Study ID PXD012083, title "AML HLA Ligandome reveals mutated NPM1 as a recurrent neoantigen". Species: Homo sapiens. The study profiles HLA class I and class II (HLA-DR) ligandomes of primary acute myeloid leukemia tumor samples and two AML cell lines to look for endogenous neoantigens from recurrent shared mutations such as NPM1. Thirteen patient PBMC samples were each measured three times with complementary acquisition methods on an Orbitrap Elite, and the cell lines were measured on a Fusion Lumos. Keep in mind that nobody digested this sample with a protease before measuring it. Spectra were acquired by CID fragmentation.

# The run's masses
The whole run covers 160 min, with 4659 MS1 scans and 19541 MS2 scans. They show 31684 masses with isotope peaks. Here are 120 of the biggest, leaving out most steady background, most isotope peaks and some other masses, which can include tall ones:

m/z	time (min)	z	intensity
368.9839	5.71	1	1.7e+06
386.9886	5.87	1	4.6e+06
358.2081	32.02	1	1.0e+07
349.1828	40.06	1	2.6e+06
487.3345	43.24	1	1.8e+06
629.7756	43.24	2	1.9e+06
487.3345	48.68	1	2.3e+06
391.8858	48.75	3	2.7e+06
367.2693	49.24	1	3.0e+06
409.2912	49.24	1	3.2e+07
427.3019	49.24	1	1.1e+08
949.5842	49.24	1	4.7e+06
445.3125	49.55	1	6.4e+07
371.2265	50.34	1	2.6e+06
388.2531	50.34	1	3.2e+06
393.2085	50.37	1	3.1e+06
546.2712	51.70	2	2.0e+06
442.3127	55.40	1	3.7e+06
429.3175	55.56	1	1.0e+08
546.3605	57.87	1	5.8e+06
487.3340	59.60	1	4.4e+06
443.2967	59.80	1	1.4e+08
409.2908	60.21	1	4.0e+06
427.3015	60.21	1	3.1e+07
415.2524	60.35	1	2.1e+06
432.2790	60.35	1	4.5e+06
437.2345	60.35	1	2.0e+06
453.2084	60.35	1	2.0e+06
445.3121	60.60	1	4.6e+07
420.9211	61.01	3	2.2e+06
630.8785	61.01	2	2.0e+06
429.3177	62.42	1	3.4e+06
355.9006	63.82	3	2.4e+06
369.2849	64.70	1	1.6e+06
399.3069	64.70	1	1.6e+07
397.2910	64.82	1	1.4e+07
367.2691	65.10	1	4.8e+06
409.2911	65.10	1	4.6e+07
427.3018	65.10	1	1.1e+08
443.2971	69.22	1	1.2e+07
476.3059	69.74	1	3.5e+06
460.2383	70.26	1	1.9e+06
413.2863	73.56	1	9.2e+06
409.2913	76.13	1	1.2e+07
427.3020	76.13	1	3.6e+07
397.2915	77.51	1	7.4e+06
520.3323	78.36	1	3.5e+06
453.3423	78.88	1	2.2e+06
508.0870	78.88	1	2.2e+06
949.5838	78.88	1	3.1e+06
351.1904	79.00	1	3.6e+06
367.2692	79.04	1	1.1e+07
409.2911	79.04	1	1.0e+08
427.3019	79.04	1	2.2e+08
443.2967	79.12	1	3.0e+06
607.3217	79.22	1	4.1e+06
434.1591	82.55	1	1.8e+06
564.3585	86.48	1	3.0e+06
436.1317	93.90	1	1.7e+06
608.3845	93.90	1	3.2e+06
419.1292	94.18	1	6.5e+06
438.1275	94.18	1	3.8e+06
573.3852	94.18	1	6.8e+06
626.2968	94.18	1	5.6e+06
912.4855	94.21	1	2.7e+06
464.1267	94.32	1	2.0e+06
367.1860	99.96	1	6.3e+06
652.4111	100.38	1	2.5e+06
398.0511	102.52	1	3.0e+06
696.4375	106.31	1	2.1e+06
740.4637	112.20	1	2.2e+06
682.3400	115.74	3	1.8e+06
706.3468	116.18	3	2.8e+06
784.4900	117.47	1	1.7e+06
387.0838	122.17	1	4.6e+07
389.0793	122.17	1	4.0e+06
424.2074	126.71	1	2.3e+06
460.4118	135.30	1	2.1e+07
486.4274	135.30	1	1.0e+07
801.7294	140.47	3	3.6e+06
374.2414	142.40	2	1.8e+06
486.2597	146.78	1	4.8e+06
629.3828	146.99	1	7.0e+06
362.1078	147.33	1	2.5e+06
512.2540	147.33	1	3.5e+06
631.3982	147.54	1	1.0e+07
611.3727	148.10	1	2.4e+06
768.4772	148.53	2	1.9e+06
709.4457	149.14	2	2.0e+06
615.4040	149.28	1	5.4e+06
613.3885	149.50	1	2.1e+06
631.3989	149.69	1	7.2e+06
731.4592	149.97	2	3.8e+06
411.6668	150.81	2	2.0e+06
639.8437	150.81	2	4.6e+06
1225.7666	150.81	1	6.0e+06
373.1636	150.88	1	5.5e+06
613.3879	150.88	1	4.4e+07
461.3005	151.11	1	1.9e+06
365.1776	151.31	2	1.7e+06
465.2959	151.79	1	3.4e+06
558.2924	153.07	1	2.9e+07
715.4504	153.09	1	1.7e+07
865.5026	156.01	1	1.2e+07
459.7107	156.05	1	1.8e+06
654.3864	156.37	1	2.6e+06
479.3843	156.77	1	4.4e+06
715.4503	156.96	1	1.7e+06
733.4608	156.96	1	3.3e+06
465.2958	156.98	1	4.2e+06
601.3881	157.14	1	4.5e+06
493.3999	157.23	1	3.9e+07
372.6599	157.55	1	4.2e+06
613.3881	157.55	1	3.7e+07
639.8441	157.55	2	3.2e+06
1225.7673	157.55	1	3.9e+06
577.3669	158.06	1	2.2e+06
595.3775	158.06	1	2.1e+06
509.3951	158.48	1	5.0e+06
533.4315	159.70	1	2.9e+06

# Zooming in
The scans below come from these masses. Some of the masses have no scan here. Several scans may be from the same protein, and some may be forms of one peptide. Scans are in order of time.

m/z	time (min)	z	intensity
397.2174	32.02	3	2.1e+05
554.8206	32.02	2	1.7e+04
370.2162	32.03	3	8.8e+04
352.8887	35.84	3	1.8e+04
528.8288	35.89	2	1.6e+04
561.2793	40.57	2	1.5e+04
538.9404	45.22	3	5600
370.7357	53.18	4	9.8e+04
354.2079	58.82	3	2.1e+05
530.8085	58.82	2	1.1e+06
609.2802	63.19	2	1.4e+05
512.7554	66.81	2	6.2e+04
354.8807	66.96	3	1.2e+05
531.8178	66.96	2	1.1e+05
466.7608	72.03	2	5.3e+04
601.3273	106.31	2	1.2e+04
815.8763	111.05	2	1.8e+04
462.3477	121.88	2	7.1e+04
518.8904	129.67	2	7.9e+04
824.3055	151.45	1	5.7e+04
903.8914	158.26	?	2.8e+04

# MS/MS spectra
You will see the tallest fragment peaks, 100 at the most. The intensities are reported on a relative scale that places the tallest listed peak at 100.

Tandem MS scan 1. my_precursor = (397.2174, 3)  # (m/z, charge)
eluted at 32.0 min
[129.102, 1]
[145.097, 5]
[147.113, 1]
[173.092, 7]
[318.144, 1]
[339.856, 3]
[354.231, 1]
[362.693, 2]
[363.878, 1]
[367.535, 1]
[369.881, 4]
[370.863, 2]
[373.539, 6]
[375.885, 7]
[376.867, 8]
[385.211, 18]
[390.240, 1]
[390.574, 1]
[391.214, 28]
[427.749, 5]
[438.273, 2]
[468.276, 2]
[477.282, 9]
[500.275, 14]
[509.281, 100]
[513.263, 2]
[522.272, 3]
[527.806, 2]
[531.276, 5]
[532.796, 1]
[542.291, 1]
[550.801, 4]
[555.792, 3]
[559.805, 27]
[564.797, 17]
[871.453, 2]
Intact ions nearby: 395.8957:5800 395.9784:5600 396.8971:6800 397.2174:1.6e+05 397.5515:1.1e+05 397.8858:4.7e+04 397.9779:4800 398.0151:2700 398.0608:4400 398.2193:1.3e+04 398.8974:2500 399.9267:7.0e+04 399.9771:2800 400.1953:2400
Likeliest peptide: ATYM[+15.9949]RIYKK - 99%
From: Large ribosomal subunit protein eL21 (RPL21, P46778)
Annotation: {"129.102": "y1-H2O", "145.097": "a2", "147.113": "y1", "173.092": "b2", "318.144": "b3-H2O", "339.856": "y7^3+", "354.231": "y5^2+", "373.539": "y8^3+", "375.885": "p-CH4SO^3+", "391.214": "p-H2O^3+", "427.749": "y6^2+", "438.273": "y3", "477.282": "y7-CH4SO^2+", "509.281": "y7^2+", "513.263": "b8-H2O^2+", "522.272": "b8^2+", "527.806": "y8-CH4SO^2+", "550.801": "y8-H2O^2+", "559.805": "y8^2+"}

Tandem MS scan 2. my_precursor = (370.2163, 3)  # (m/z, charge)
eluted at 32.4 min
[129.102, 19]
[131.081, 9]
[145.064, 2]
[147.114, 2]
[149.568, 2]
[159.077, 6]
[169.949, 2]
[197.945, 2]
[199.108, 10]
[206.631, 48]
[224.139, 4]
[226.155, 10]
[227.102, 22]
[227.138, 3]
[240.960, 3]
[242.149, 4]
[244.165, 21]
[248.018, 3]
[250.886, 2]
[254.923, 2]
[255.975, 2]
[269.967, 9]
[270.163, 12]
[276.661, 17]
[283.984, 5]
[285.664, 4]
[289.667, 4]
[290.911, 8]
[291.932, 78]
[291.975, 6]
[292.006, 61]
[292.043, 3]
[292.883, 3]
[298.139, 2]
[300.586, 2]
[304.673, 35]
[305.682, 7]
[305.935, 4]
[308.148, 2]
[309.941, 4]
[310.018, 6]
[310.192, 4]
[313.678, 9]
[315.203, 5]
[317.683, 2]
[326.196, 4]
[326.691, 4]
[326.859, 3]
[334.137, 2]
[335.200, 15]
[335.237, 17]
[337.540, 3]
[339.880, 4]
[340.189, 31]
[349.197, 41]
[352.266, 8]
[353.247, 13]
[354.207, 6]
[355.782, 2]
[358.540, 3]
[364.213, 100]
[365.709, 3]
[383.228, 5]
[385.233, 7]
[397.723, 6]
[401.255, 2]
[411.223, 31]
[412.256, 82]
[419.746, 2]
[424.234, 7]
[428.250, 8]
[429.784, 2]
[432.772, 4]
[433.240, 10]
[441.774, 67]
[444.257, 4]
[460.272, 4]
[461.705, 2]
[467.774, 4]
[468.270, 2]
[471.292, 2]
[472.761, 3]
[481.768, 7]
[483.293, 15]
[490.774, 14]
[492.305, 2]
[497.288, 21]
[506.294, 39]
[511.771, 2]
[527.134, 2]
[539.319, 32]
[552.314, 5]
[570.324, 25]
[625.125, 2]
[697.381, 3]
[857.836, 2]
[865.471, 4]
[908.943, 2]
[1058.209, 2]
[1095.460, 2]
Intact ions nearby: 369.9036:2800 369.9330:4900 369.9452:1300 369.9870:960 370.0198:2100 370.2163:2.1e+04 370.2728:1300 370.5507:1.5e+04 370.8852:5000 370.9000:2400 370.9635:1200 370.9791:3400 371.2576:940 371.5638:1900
Likeliest peptide: PELAKSAPAPK - 99%
From: Histone H2B type 1-L (H2BC13, Q99880)
Annotation: {"129.102": "y1-H2O", "131.081": "internal SA-CO", "147.114": "y1", "159.077": "internal SA", "199.108": "a2", "206.631": "y4^2+", "226.155": "y2-H2O", "227.102": "b2", "227.138": "y2-NH3", "242.149": "y5^2+", "244.165": "y2", "270.163": "b5^2+", "276.661": "y6-H2O^2+", "285.664": "y6^2+", "304.673": "b6-H2O^2+", "313.678": "b6^2+", "315.203": "y3", "340.189": "b3", "349.197": "b7^2+", "364.213": "p-H2O^3+", "383.228": "a4", "385.233": "y8^2+", "397.723": "b8^2+", "411.223": "b4", "412.256": "y4", "424.234": "b9-H2O^2+", "432.772": "y9-H2O^2+", "433.240": "b9^2+", "441.774": "y9^2+", "472.761": "b10-H2O^2+", "481.768": "b10^2+", "483.293": "y5", "497.288": "y10-H2O^2+", "506.294": "y10^2+", "539.319": "b5", "552.314": "y6-H2O", "570.324": "y6", "697.381": "b7", "865.471": "b9"}

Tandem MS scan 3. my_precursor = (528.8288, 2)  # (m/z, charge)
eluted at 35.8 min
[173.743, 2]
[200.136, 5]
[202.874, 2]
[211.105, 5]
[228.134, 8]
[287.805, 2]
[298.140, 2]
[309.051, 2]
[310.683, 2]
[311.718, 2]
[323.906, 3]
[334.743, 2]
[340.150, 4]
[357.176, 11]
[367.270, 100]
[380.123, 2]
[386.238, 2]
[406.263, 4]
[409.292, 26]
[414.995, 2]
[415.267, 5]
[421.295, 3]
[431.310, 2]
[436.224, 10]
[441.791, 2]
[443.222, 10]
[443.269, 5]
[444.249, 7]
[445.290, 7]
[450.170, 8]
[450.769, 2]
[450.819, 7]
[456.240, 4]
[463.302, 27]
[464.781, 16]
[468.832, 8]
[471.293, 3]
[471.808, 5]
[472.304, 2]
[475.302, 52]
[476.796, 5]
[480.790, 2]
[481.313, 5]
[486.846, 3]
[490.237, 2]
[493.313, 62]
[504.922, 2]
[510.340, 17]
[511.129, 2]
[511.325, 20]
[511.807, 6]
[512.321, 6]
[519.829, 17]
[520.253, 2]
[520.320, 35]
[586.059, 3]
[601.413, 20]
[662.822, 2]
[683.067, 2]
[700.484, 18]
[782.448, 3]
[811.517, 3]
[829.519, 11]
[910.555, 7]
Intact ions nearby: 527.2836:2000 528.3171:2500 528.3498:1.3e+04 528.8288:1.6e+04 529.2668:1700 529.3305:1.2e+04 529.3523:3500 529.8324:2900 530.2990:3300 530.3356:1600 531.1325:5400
Likeliest peptide: NLEVGIRKK - 99%
From: Leydig cell tumor 10 kDa protein homolog (C19orf53, Q9UNZ5)
Annotation: {"200.136": "a2", "211.105": "b2-NH3", "228.134": "b2", "340.150": "b3-NH3", "357.176": "b3", "406.263": "y7-H2O^2+", "415.267": "y7^2+", "431.310": "y3", "456.240": "b4", "463.302": "y8-NH3^2+", "471.808": "y8^2+", "519.829": "p-H2O^2+", "520.320": "p-NH3^2+", "601.413": "y5", "700.484": "y6", "782.448": "b7", "811.517": "y7-H2O", "829.519": "y7", "910.555": "b8"}

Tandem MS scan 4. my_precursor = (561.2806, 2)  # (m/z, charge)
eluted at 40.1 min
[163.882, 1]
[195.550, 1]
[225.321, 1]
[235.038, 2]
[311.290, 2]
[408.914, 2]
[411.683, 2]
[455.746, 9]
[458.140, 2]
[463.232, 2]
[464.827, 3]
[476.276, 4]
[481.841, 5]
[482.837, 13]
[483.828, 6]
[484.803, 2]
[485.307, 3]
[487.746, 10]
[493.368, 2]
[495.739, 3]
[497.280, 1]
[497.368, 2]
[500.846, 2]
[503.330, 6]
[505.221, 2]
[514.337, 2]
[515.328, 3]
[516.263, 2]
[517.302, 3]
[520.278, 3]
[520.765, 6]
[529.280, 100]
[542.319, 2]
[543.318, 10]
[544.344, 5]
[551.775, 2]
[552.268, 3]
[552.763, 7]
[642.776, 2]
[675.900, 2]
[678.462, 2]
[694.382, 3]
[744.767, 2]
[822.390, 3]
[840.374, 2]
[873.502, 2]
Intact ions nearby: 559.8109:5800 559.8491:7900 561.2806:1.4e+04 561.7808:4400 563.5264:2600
Likeliest peptide: unknown

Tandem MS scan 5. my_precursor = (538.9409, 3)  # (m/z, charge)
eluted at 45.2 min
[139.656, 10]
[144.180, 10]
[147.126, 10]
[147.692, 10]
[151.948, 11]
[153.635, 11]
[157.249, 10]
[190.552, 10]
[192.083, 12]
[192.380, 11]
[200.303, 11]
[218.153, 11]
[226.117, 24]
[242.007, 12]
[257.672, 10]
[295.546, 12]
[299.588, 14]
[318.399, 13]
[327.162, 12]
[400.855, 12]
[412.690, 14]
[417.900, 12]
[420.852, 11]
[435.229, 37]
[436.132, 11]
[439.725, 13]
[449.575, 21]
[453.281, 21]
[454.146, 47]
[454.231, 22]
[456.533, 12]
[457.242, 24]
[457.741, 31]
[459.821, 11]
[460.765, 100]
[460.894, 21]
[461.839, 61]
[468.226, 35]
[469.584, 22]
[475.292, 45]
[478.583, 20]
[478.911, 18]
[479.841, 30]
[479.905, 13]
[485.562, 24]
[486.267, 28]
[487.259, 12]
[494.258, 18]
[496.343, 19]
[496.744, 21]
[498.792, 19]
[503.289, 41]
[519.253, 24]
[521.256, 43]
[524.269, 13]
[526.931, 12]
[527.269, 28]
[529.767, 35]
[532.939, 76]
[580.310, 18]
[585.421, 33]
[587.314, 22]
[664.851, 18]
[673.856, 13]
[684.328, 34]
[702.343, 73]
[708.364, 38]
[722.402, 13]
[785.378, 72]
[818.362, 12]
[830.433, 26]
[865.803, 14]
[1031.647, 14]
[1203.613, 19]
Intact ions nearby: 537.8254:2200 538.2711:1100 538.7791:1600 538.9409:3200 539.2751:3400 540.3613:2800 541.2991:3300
Likeliest peptide: RDTITDKTARTSSY - 90%
From: Histone-lysine N-methyltransferase NSD2 (NSD2, O96028)
Annotation: {"457.242": "y8^2+", "486.267": "b4", "532.939": "p-H2O^3+", "587.314": "b5", "664.851": "b12-H2O^2+", "673.856": "b12^2+", "684.328": "y6", "702.343": "b6", "708.364": "b13-H2O^2+", "785.378": "y7", "830.433": "b7"}

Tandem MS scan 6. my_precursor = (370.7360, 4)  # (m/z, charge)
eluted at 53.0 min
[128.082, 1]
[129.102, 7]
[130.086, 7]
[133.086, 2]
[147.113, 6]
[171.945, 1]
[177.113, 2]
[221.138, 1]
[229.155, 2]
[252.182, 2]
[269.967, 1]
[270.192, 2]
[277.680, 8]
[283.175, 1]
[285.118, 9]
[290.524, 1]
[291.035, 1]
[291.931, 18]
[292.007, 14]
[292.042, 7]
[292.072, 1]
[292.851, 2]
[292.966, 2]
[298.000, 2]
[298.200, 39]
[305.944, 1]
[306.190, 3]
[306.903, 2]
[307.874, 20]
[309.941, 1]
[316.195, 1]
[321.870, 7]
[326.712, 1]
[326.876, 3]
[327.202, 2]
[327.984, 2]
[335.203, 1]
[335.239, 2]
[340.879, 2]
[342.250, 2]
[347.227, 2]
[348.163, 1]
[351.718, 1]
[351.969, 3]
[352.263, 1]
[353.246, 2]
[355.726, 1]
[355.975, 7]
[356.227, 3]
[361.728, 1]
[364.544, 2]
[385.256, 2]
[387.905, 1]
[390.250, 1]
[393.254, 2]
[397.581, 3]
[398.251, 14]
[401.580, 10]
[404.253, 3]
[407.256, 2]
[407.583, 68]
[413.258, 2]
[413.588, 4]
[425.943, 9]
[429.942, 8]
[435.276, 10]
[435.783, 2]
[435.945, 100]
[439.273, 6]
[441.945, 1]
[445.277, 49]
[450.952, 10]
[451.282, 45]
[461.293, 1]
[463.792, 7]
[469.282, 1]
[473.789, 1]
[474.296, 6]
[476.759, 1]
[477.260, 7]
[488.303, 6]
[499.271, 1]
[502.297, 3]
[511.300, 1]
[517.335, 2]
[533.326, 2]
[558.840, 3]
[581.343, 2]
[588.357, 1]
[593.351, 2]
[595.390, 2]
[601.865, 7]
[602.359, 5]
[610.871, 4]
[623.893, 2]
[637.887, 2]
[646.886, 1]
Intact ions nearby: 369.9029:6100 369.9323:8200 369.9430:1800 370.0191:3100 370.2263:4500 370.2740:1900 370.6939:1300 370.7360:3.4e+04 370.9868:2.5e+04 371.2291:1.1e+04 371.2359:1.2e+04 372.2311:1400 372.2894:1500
Likeliest peptide: RIQRGPVRGISIK - 99%
From: Small ribosomal subunit protein eS17 (RPS17, P08708)
Annotation: {"129.102": "y1-H2O", "130.086": "y1-NH3", "147.113": "y1", "252.182": "b2-H2O", "270.192": "b2", "277.680": "b4^2+", "290.524": "y8^3+", "306.190": "b5^2+", "321.870": "b8^3+", "340.879": "b9^3+", "347.227": "y3", "398.251": "b3", "404.253": "b7^2+", "407.583": "b11^3+", "441.945": "y12^3+", "445.277": "b12^3+", "463.792": "y9^2+", "473.789": "b8-NH3^2+", "502.297": "b9-NH3^2+", "517.335": "y5", "533.326": "y10-NH3^2+", "558.840": "b10-NH3^2+", "601.865": "b11-H2O^2+", "602.359": "b11-NH3^2+", "610.871": "b11^2+"}

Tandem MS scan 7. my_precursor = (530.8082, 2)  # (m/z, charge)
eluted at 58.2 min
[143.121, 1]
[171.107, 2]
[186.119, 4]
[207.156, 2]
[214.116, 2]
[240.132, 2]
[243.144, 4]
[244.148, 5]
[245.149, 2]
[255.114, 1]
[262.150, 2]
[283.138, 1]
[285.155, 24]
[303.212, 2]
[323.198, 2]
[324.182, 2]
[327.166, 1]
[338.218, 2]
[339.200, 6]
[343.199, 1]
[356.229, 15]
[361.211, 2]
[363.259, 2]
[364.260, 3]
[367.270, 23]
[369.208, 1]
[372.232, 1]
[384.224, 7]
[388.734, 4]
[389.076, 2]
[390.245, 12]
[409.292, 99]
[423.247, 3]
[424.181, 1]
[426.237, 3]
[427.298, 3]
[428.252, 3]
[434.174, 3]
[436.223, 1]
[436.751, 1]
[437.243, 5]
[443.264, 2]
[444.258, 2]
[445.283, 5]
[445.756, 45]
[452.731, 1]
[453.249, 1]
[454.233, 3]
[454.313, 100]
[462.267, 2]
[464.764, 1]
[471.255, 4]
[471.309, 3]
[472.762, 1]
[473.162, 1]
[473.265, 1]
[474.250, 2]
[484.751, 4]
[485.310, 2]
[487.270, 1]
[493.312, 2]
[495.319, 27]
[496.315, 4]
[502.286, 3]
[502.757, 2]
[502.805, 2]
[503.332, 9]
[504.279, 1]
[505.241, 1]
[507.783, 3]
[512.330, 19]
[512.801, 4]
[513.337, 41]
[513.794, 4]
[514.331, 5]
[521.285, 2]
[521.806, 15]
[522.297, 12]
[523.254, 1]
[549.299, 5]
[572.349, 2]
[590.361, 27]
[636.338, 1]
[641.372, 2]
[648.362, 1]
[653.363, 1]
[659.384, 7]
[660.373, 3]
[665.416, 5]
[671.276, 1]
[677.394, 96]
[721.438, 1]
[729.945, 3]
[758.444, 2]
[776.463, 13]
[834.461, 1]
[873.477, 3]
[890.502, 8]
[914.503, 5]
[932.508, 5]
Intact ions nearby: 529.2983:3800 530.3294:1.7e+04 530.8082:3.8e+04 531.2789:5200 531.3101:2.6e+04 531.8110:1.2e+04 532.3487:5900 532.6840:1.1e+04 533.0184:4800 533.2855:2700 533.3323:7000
Likeliest peptide: GLNVSSISRK - 99%
From: SAP domain-containing ribonucleoprotein (SARNP, P82979)
Annotation: {"285.155": "b3", "303.212": "y2", "339.200": "y6^2+", "356.229": "a4", "372.232": "y3-H2O", "384.224": "b4", "388.734": "y7^2+", "390.245": "y3", "436.751": "y8-H2O^2+", "437.243": "y8-NH3^2+", "443.264": "a5", "444.258": "internal SISR", "445.756": "y8^2+", "453.249": "b5-H2O", "454.233": "b5-NH3", "471.255": "b5", "503.332": "y4", "521.806": "p-H2O^2+", "522.297": "p-NH3^2+", "572.349": "y5-H2O", "590.361": "y5", "653.363": "b7-H2O", "659.384": "y6-H2O", "660.373": "y6-NH3", "677.394": "y6", "758.444": "y7-H2O", "776.463": "y7", "873.477": "y8-NH3", "890.502": "y8", "914.503": "b9"}

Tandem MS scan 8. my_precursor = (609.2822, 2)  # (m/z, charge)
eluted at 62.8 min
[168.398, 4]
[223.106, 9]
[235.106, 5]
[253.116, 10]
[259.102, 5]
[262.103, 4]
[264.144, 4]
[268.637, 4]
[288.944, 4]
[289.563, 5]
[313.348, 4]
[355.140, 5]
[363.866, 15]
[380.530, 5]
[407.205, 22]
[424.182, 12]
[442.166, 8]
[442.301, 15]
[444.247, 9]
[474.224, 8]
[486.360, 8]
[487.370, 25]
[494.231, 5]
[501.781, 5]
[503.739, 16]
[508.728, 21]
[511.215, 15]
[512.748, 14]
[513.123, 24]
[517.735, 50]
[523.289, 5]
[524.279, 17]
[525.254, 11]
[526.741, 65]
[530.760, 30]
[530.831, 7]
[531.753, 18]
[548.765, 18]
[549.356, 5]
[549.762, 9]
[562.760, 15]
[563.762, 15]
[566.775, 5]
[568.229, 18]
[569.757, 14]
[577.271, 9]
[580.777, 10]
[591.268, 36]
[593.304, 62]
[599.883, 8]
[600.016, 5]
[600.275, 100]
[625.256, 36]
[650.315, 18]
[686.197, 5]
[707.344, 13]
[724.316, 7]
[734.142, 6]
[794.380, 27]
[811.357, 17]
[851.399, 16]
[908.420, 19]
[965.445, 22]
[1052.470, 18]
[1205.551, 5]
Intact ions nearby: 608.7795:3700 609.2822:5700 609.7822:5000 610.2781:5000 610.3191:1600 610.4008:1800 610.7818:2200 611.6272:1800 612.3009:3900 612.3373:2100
Likeliest peptide: SYRSVGGSGGGSF - 99%
From: Prelamin-A/C (LMNA, P02545)
Annotation: {"223.106": "a2", "235.106": "y2-H2O", "253.116": "y2", "259.102": "internal GGSG", "407.205": "b3", "424.182": "y5", "474.224": "b11-H2O^2+", "494.231": "b4", "511.215": "y6", "517.735": "b12-H2O^2+", "526.741": "b12^2+", "568.229": "y7", "593.304": "b5", "600.275": "p-H2O^2+", "625.256": "y8", "650.315": "b6", "707.344": "b7", "724.316": "y9", "794.380": "b8", "811.357": "y10", "851.399": "b9", "908.420": "b10", "965.445": "b11", "1052.470": "b12"}

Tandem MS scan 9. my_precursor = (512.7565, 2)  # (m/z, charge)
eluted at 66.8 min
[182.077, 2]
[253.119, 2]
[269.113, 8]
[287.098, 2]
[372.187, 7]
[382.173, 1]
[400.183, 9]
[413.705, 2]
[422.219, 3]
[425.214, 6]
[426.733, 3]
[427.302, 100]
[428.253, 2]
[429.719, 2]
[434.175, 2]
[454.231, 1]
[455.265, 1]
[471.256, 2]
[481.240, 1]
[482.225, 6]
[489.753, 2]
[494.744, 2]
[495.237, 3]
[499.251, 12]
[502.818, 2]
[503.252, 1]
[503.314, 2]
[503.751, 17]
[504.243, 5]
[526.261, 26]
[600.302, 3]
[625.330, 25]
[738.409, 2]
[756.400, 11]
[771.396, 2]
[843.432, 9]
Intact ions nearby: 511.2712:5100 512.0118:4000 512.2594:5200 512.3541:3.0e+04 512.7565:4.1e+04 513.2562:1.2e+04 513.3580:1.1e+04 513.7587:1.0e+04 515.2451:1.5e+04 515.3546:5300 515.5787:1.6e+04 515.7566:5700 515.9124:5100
Likeliest peptide: GDNLVTRSY - 99%
From: Prelamin-A/C (LMNA, P02545)
Annotation: {"269.113": "y2", "287.098": "b3", "372.187": "a4", "382.173": "b4-H2O", "400.183": "b4", "413.705": "b8-NH3^2+", "422.219": "b8^2+", "425.214": "y3", "426.733": "y7^2+", "428.253": "internal NLVT", "471.256": "a5", "481.240": "b5-H2O", "482.225": "b5-NH3", "499.251": "b5", "503.751": "p-H2O^2+", "504.243": "p-NH3^2+", "526.261": "y4", "600.302": "b6", "625.330": "y5", "738.409": "y6", "756.400": "b7", "843.432": "b8"}

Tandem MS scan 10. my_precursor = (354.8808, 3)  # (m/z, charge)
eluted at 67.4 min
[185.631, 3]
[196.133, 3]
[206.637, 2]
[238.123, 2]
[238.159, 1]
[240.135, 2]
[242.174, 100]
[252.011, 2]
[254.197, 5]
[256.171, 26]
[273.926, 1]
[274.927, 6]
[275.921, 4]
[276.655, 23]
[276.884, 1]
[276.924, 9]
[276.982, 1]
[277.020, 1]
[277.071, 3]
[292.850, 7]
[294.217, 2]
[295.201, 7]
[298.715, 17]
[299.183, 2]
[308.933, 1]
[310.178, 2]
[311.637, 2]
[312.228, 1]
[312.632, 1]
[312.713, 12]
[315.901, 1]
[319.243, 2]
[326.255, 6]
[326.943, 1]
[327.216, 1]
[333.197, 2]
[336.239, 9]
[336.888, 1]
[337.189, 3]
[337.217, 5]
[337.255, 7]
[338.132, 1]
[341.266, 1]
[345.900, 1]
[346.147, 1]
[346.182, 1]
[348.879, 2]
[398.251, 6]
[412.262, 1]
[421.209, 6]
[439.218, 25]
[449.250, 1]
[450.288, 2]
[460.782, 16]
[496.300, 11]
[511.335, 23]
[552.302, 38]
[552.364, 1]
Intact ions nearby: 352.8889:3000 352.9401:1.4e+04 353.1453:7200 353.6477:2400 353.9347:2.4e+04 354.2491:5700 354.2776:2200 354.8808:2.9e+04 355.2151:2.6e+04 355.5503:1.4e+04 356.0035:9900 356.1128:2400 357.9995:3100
Likeliest peptide: AARVIIEKY - 99%
From: Small ribosomal subunit protein eS17 (RPS17, P08708)
Annotation: {"256.171": "b5^2+", "276.655": "y4^2+", "299.183": "b3", "310.178": "y2", "312.713": "b6^2+", "327.216": "internal ARV", "333.197": "y5^2+", "348.879": "p-H2O^3+", "398.251": "b4", "421.209": "y3-H2O", "439.218": "y3", "460.782": "y7^2+", "496.300": "y8^2+", "511.335": "b5", "552.302": "y4"}

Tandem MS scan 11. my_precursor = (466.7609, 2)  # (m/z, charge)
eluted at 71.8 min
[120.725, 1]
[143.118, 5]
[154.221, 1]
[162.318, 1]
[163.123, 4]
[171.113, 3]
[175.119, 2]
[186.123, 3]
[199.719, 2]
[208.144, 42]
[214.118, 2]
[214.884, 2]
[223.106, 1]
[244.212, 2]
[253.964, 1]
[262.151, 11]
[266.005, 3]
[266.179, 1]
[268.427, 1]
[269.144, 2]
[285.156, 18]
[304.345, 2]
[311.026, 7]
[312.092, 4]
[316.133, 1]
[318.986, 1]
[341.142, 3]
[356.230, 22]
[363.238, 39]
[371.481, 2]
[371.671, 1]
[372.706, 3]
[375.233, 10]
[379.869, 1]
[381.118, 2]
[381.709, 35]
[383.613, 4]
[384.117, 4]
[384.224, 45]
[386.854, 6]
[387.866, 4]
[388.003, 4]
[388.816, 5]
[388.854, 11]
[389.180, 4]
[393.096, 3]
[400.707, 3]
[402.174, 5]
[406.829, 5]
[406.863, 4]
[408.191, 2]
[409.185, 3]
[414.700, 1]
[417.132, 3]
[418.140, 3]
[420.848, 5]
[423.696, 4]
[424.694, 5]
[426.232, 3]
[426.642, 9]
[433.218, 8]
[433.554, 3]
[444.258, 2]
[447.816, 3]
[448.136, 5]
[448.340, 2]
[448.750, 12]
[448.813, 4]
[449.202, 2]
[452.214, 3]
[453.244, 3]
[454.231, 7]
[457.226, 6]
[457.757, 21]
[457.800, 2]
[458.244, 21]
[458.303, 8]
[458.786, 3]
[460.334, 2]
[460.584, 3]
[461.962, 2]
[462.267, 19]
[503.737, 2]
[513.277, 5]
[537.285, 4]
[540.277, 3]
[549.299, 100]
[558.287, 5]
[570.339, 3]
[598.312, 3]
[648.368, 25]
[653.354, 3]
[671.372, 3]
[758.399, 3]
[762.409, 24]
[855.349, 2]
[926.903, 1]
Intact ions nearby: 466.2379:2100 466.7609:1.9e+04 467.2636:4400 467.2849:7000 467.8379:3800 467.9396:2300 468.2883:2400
Compared with scan 7, this peptide measures about 128.09 Da lighter. Recurring here: scan 7's b3 and b4. Shifted by that mass: scan 7's y2 to 175.119 (y1 here), y3 to 262.151 (y2 here), y4 to 375.233 (y3 here), y5 to 462.267 (y4 here), y6 to 549.299 (y5 here).
Likeliest peptide: GLNVSSISR - 99%
From: SAP domain-containing ribonucleoprotein (SARNP, P82979)
Annotation: {"143.118": "a2", "171.113": "b2", "175.119": "y1", "186.123": "internal NV-CO", "214.118": "internal NV", "262.151": "y2", "285.156": "b3", "356.230": "a4", "372.706": "y7-H2O^2+", "375.233": "y3", "381.709": "y7^2+", "384.224": "b4", "444.258": "y4-H2O", "453.244": "b5-H2O", "454.231": "b5-NH3", "457.757": "p-H2O^2+", "458.244": "p-NH3^2+", "462.267": "y4", "540.277": "b6-H2O", "549.299": "y5", "558.287": "b6", "648.368": "y6", "671.372": "b7", "758.399": "b8", "762.409": "y7"}

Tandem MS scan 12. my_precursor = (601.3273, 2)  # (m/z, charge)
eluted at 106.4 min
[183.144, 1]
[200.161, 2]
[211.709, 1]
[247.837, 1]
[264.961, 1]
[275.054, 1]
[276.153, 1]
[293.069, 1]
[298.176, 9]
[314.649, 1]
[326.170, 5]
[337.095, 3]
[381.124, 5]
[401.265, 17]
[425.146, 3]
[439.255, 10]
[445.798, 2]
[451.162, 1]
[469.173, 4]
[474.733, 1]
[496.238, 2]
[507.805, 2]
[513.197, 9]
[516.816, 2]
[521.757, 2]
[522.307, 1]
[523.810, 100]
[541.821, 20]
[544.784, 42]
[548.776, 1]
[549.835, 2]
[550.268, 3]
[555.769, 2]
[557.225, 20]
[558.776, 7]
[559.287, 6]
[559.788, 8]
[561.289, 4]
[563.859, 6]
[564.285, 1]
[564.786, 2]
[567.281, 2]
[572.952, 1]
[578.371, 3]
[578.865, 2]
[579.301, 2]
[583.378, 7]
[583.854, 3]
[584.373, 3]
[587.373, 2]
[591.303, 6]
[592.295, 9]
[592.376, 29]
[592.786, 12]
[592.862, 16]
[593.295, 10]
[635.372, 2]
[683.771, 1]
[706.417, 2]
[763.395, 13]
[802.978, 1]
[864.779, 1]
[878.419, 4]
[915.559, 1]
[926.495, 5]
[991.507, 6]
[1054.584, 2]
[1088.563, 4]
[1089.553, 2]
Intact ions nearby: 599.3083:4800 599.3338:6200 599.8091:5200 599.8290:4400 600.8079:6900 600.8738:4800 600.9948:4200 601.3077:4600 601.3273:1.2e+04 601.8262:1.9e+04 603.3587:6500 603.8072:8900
Likeliest peptide: IPLDPVAGYKE - 99%
From: Alpha-2-HS-glycoprotein (AHSG, P12763, Bos taurus), a common contaminant
Annotation: {"276.153": "y2", "326.170": "internal PLD", "439.255": "b4", "496.238": "y4", "544.784": "y10^2+", "567.281": "y5", "635.372": "b6", "706.417": "b7", "763.395": "y7", "878.419": "y8", "926.495": "b9", "991.507": "y9", "1054.584": "b10", "1088.563": "y10"}

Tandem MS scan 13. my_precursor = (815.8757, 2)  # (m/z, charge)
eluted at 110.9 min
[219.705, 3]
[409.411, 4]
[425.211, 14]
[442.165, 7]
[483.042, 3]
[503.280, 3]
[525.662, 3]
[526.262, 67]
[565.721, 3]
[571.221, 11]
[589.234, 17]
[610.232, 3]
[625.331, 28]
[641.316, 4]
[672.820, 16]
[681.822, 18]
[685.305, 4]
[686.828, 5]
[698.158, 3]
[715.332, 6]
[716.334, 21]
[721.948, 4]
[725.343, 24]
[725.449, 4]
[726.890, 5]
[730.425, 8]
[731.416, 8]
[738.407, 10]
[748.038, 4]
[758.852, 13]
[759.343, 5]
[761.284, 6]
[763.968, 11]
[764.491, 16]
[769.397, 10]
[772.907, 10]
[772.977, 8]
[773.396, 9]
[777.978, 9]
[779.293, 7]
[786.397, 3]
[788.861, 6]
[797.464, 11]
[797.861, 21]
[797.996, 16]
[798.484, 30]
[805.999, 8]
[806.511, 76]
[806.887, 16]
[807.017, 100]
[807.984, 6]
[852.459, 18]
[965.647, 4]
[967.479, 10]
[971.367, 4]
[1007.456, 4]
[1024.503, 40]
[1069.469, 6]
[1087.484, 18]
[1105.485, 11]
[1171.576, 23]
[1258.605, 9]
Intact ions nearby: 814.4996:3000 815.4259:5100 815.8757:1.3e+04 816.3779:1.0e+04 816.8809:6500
Against scan 9, this peptide measures about 606.24 Da heavier. Shared peaks include scan 9's y3, y4, y5 and y6. Shifted by that mass, divided by the ion's charge: that scan's b5 to 1105.485 (b13 here), b8^2+ to 725.343 (b16^2+ here).
Likeliest peptide: GGSGGGSFGDNLVTRSY - 99%
From: Prelamin-A/C (LMNA, P02545)
Annotation: {"425.211": "y3", "442.165": "b7-H2O", "526.262": "y4", "589.234": "b8-H2O", "625.331": "y5", "672.820": "b15-H2O^2+", "681.822": "b15^2+", "686.828": "y13^2+", "715.332": "y14^2+", "716.334": "b16-H2O^2+", "725.343": "b16^2+", "738.407": "y6", "758.852": "y15^2+", "761.284": "b10-H2O", "779.293": "b10", "852.459": "y7", "967.479": "y8", "1024.503": "y9", "1087.484": "b13-H2O", "1105.485": "b13", "1171.576": "y10", "1258.605": "y11"}

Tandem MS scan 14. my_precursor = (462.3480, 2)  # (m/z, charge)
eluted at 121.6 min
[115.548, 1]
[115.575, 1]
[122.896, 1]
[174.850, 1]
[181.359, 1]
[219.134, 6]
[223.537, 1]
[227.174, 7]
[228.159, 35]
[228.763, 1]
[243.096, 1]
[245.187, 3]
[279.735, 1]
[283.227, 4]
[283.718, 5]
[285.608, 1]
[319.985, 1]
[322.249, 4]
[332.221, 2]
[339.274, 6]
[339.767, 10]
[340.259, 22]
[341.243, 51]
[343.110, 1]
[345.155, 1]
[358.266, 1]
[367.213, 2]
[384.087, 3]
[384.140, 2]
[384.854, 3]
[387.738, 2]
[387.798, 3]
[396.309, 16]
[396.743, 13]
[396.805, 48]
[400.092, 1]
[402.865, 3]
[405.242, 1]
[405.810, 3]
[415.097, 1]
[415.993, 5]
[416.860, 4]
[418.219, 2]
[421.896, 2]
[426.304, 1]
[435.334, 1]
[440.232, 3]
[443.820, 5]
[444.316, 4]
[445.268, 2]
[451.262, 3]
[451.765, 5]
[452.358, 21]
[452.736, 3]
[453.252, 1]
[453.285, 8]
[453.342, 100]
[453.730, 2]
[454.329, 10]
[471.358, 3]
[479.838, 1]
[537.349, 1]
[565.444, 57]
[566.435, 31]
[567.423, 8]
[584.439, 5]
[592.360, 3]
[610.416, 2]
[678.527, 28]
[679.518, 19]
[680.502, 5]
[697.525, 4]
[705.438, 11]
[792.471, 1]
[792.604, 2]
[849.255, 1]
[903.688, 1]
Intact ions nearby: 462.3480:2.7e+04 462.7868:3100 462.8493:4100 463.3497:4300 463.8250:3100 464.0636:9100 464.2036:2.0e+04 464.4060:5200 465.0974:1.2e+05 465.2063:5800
Likeliest peptide: LLLLLLLL - 10% / ILILLLLL - 5% / LLILILLL - 5% / LILILLLL - 5%
These differ only by I and L, which have the same mass.
From: Macrophage colony-stimulating factor 1 receptor (CSF1R, P07333) (or a close relative), if the peptide is right
Annotation (top candidate): {"227.174": "b2", "245.187": "y2", "322.249": "b3-H2O", "340.259": "b3", "358.266": "y3", "435.334": "b4-H2O", "453.342": "b4", "471.358": "y4", "566.435": "b5", "584.439": "y5", "679.518": "b6", "697.525": "y6", "792.604": "b7"}

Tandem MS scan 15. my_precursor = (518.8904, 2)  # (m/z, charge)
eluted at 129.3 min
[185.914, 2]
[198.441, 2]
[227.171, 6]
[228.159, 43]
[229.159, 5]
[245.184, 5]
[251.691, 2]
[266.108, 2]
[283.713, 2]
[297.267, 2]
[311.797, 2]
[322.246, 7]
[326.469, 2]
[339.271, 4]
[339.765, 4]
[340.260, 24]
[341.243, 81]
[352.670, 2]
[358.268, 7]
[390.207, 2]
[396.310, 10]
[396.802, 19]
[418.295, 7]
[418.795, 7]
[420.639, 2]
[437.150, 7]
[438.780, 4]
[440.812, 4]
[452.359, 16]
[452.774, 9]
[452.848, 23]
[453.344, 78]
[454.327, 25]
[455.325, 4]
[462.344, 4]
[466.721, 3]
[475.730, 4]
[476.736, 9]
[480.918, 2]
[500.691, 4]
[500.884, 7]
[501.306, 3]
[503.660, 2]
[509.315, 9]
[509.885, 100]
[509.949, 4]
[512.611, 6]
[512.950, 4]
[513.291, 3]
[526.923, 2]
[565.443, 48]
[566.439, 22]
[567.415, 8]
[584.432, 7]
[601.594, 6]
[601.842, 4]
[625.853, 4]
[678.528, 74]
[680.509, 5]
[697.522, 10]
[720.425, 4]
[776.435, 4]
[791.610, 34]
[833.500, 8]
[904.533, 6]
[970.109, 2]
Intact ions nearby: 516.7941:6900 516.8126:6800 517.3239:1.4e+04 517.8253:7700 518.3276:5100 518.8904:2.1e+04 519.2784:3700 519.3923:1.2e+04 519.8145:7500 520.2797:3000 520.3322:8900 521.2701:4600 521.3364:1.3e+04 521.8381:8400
Likeliest peptide: LLLLLLLLL - 20% / LLILILLLL - 10% / LILILLLLL - 10% / LLLLLLLLI - 10%
These differ only by I and L, which have the same mass.
From: Macrophage colony-stimulating factor 1 receptor (CSF1R, P07333) (or a close relative), if the peptide is right
Annotation (top candidate): {"227.171": "b2", "245.184": "y2", "322.246": "b3-H2O", "340.260": "b3", "358.268": "y3", "453.344": "b4", "509.885": "p-H2O^2+", "566.439": "b5", "584.432": "y5", "697.522": "y6"}

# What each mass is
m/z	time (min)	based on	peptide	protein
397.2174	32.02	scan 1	ATYM[+15.9949]RIYKK	RPL21
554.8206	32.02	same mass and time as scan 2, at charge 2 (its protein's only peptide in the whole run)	PELAKSAPAPK	H2BC13 (rests on one peptide)
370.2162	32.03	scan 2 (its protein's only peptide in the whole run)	PELAKSAPAPK	H2BC13 (rests on one peptide)
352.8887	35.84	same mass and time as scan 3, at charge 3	NLEVGIRKK	C19orf53
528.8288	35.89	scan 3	NLEVGIRKK	C19orf53
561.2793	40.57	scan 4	not assigned	-
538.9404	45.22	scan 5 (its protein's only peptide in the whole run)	RDTITDKTARTSSY	NSD2 (rests on one peptide)
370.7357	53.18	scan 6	RIQRGPVRGISIK	RPS17
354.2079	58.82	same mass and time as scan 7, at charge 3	GLNVSSISRK	SARNP
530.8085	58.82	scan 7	GLNVSSISRK	SARNP
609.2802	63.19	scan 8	SYRSVGGSGGGSF	LMNA
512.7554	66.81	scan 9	GDNLVTRSY	LMNA
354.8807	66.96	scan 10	AARVIIEKY	RPS17
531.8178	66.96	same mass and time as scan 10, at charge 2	AARVIIEKY	RPS17
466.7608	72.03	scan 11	GLNVSSISR	SARNP
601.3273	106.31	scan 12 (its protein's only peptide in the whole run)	IPLDPVAGYKE	AHSG of Bos taurus, a contaminant (rests on one peptide)
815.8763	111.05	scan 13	GGSGGGSFGDNLVTRSY	LMNA
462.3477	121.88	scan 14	LLLLLLLL (only a guess)	CSF1R (or a close relative), if the peptide is right
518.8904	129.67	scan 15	LLLLLLLLL (only a guess)	CSF1R (or a close relative), if the peptide is right
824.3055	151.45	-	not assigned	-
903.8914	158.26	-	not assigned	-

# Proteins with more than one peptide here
- Scans 6 and 10: 2 peptides of Small ribosomal subunit protein eS17 (RPS17, P08708). These scans cover residues 12-20 and 60-72 of its 135 residues.
- Scans 7 and 11: 2 peptides of SAP domain-containing ribonucleoprotein (SARNP, P82979). These scans cover residues 158-167 of its 210 residues.
- Scans 8, 9 and 13: 3 peptides of Prelamin-A/C (LMNA, P02545). These scans cover residues 625-646 of its 664 residues.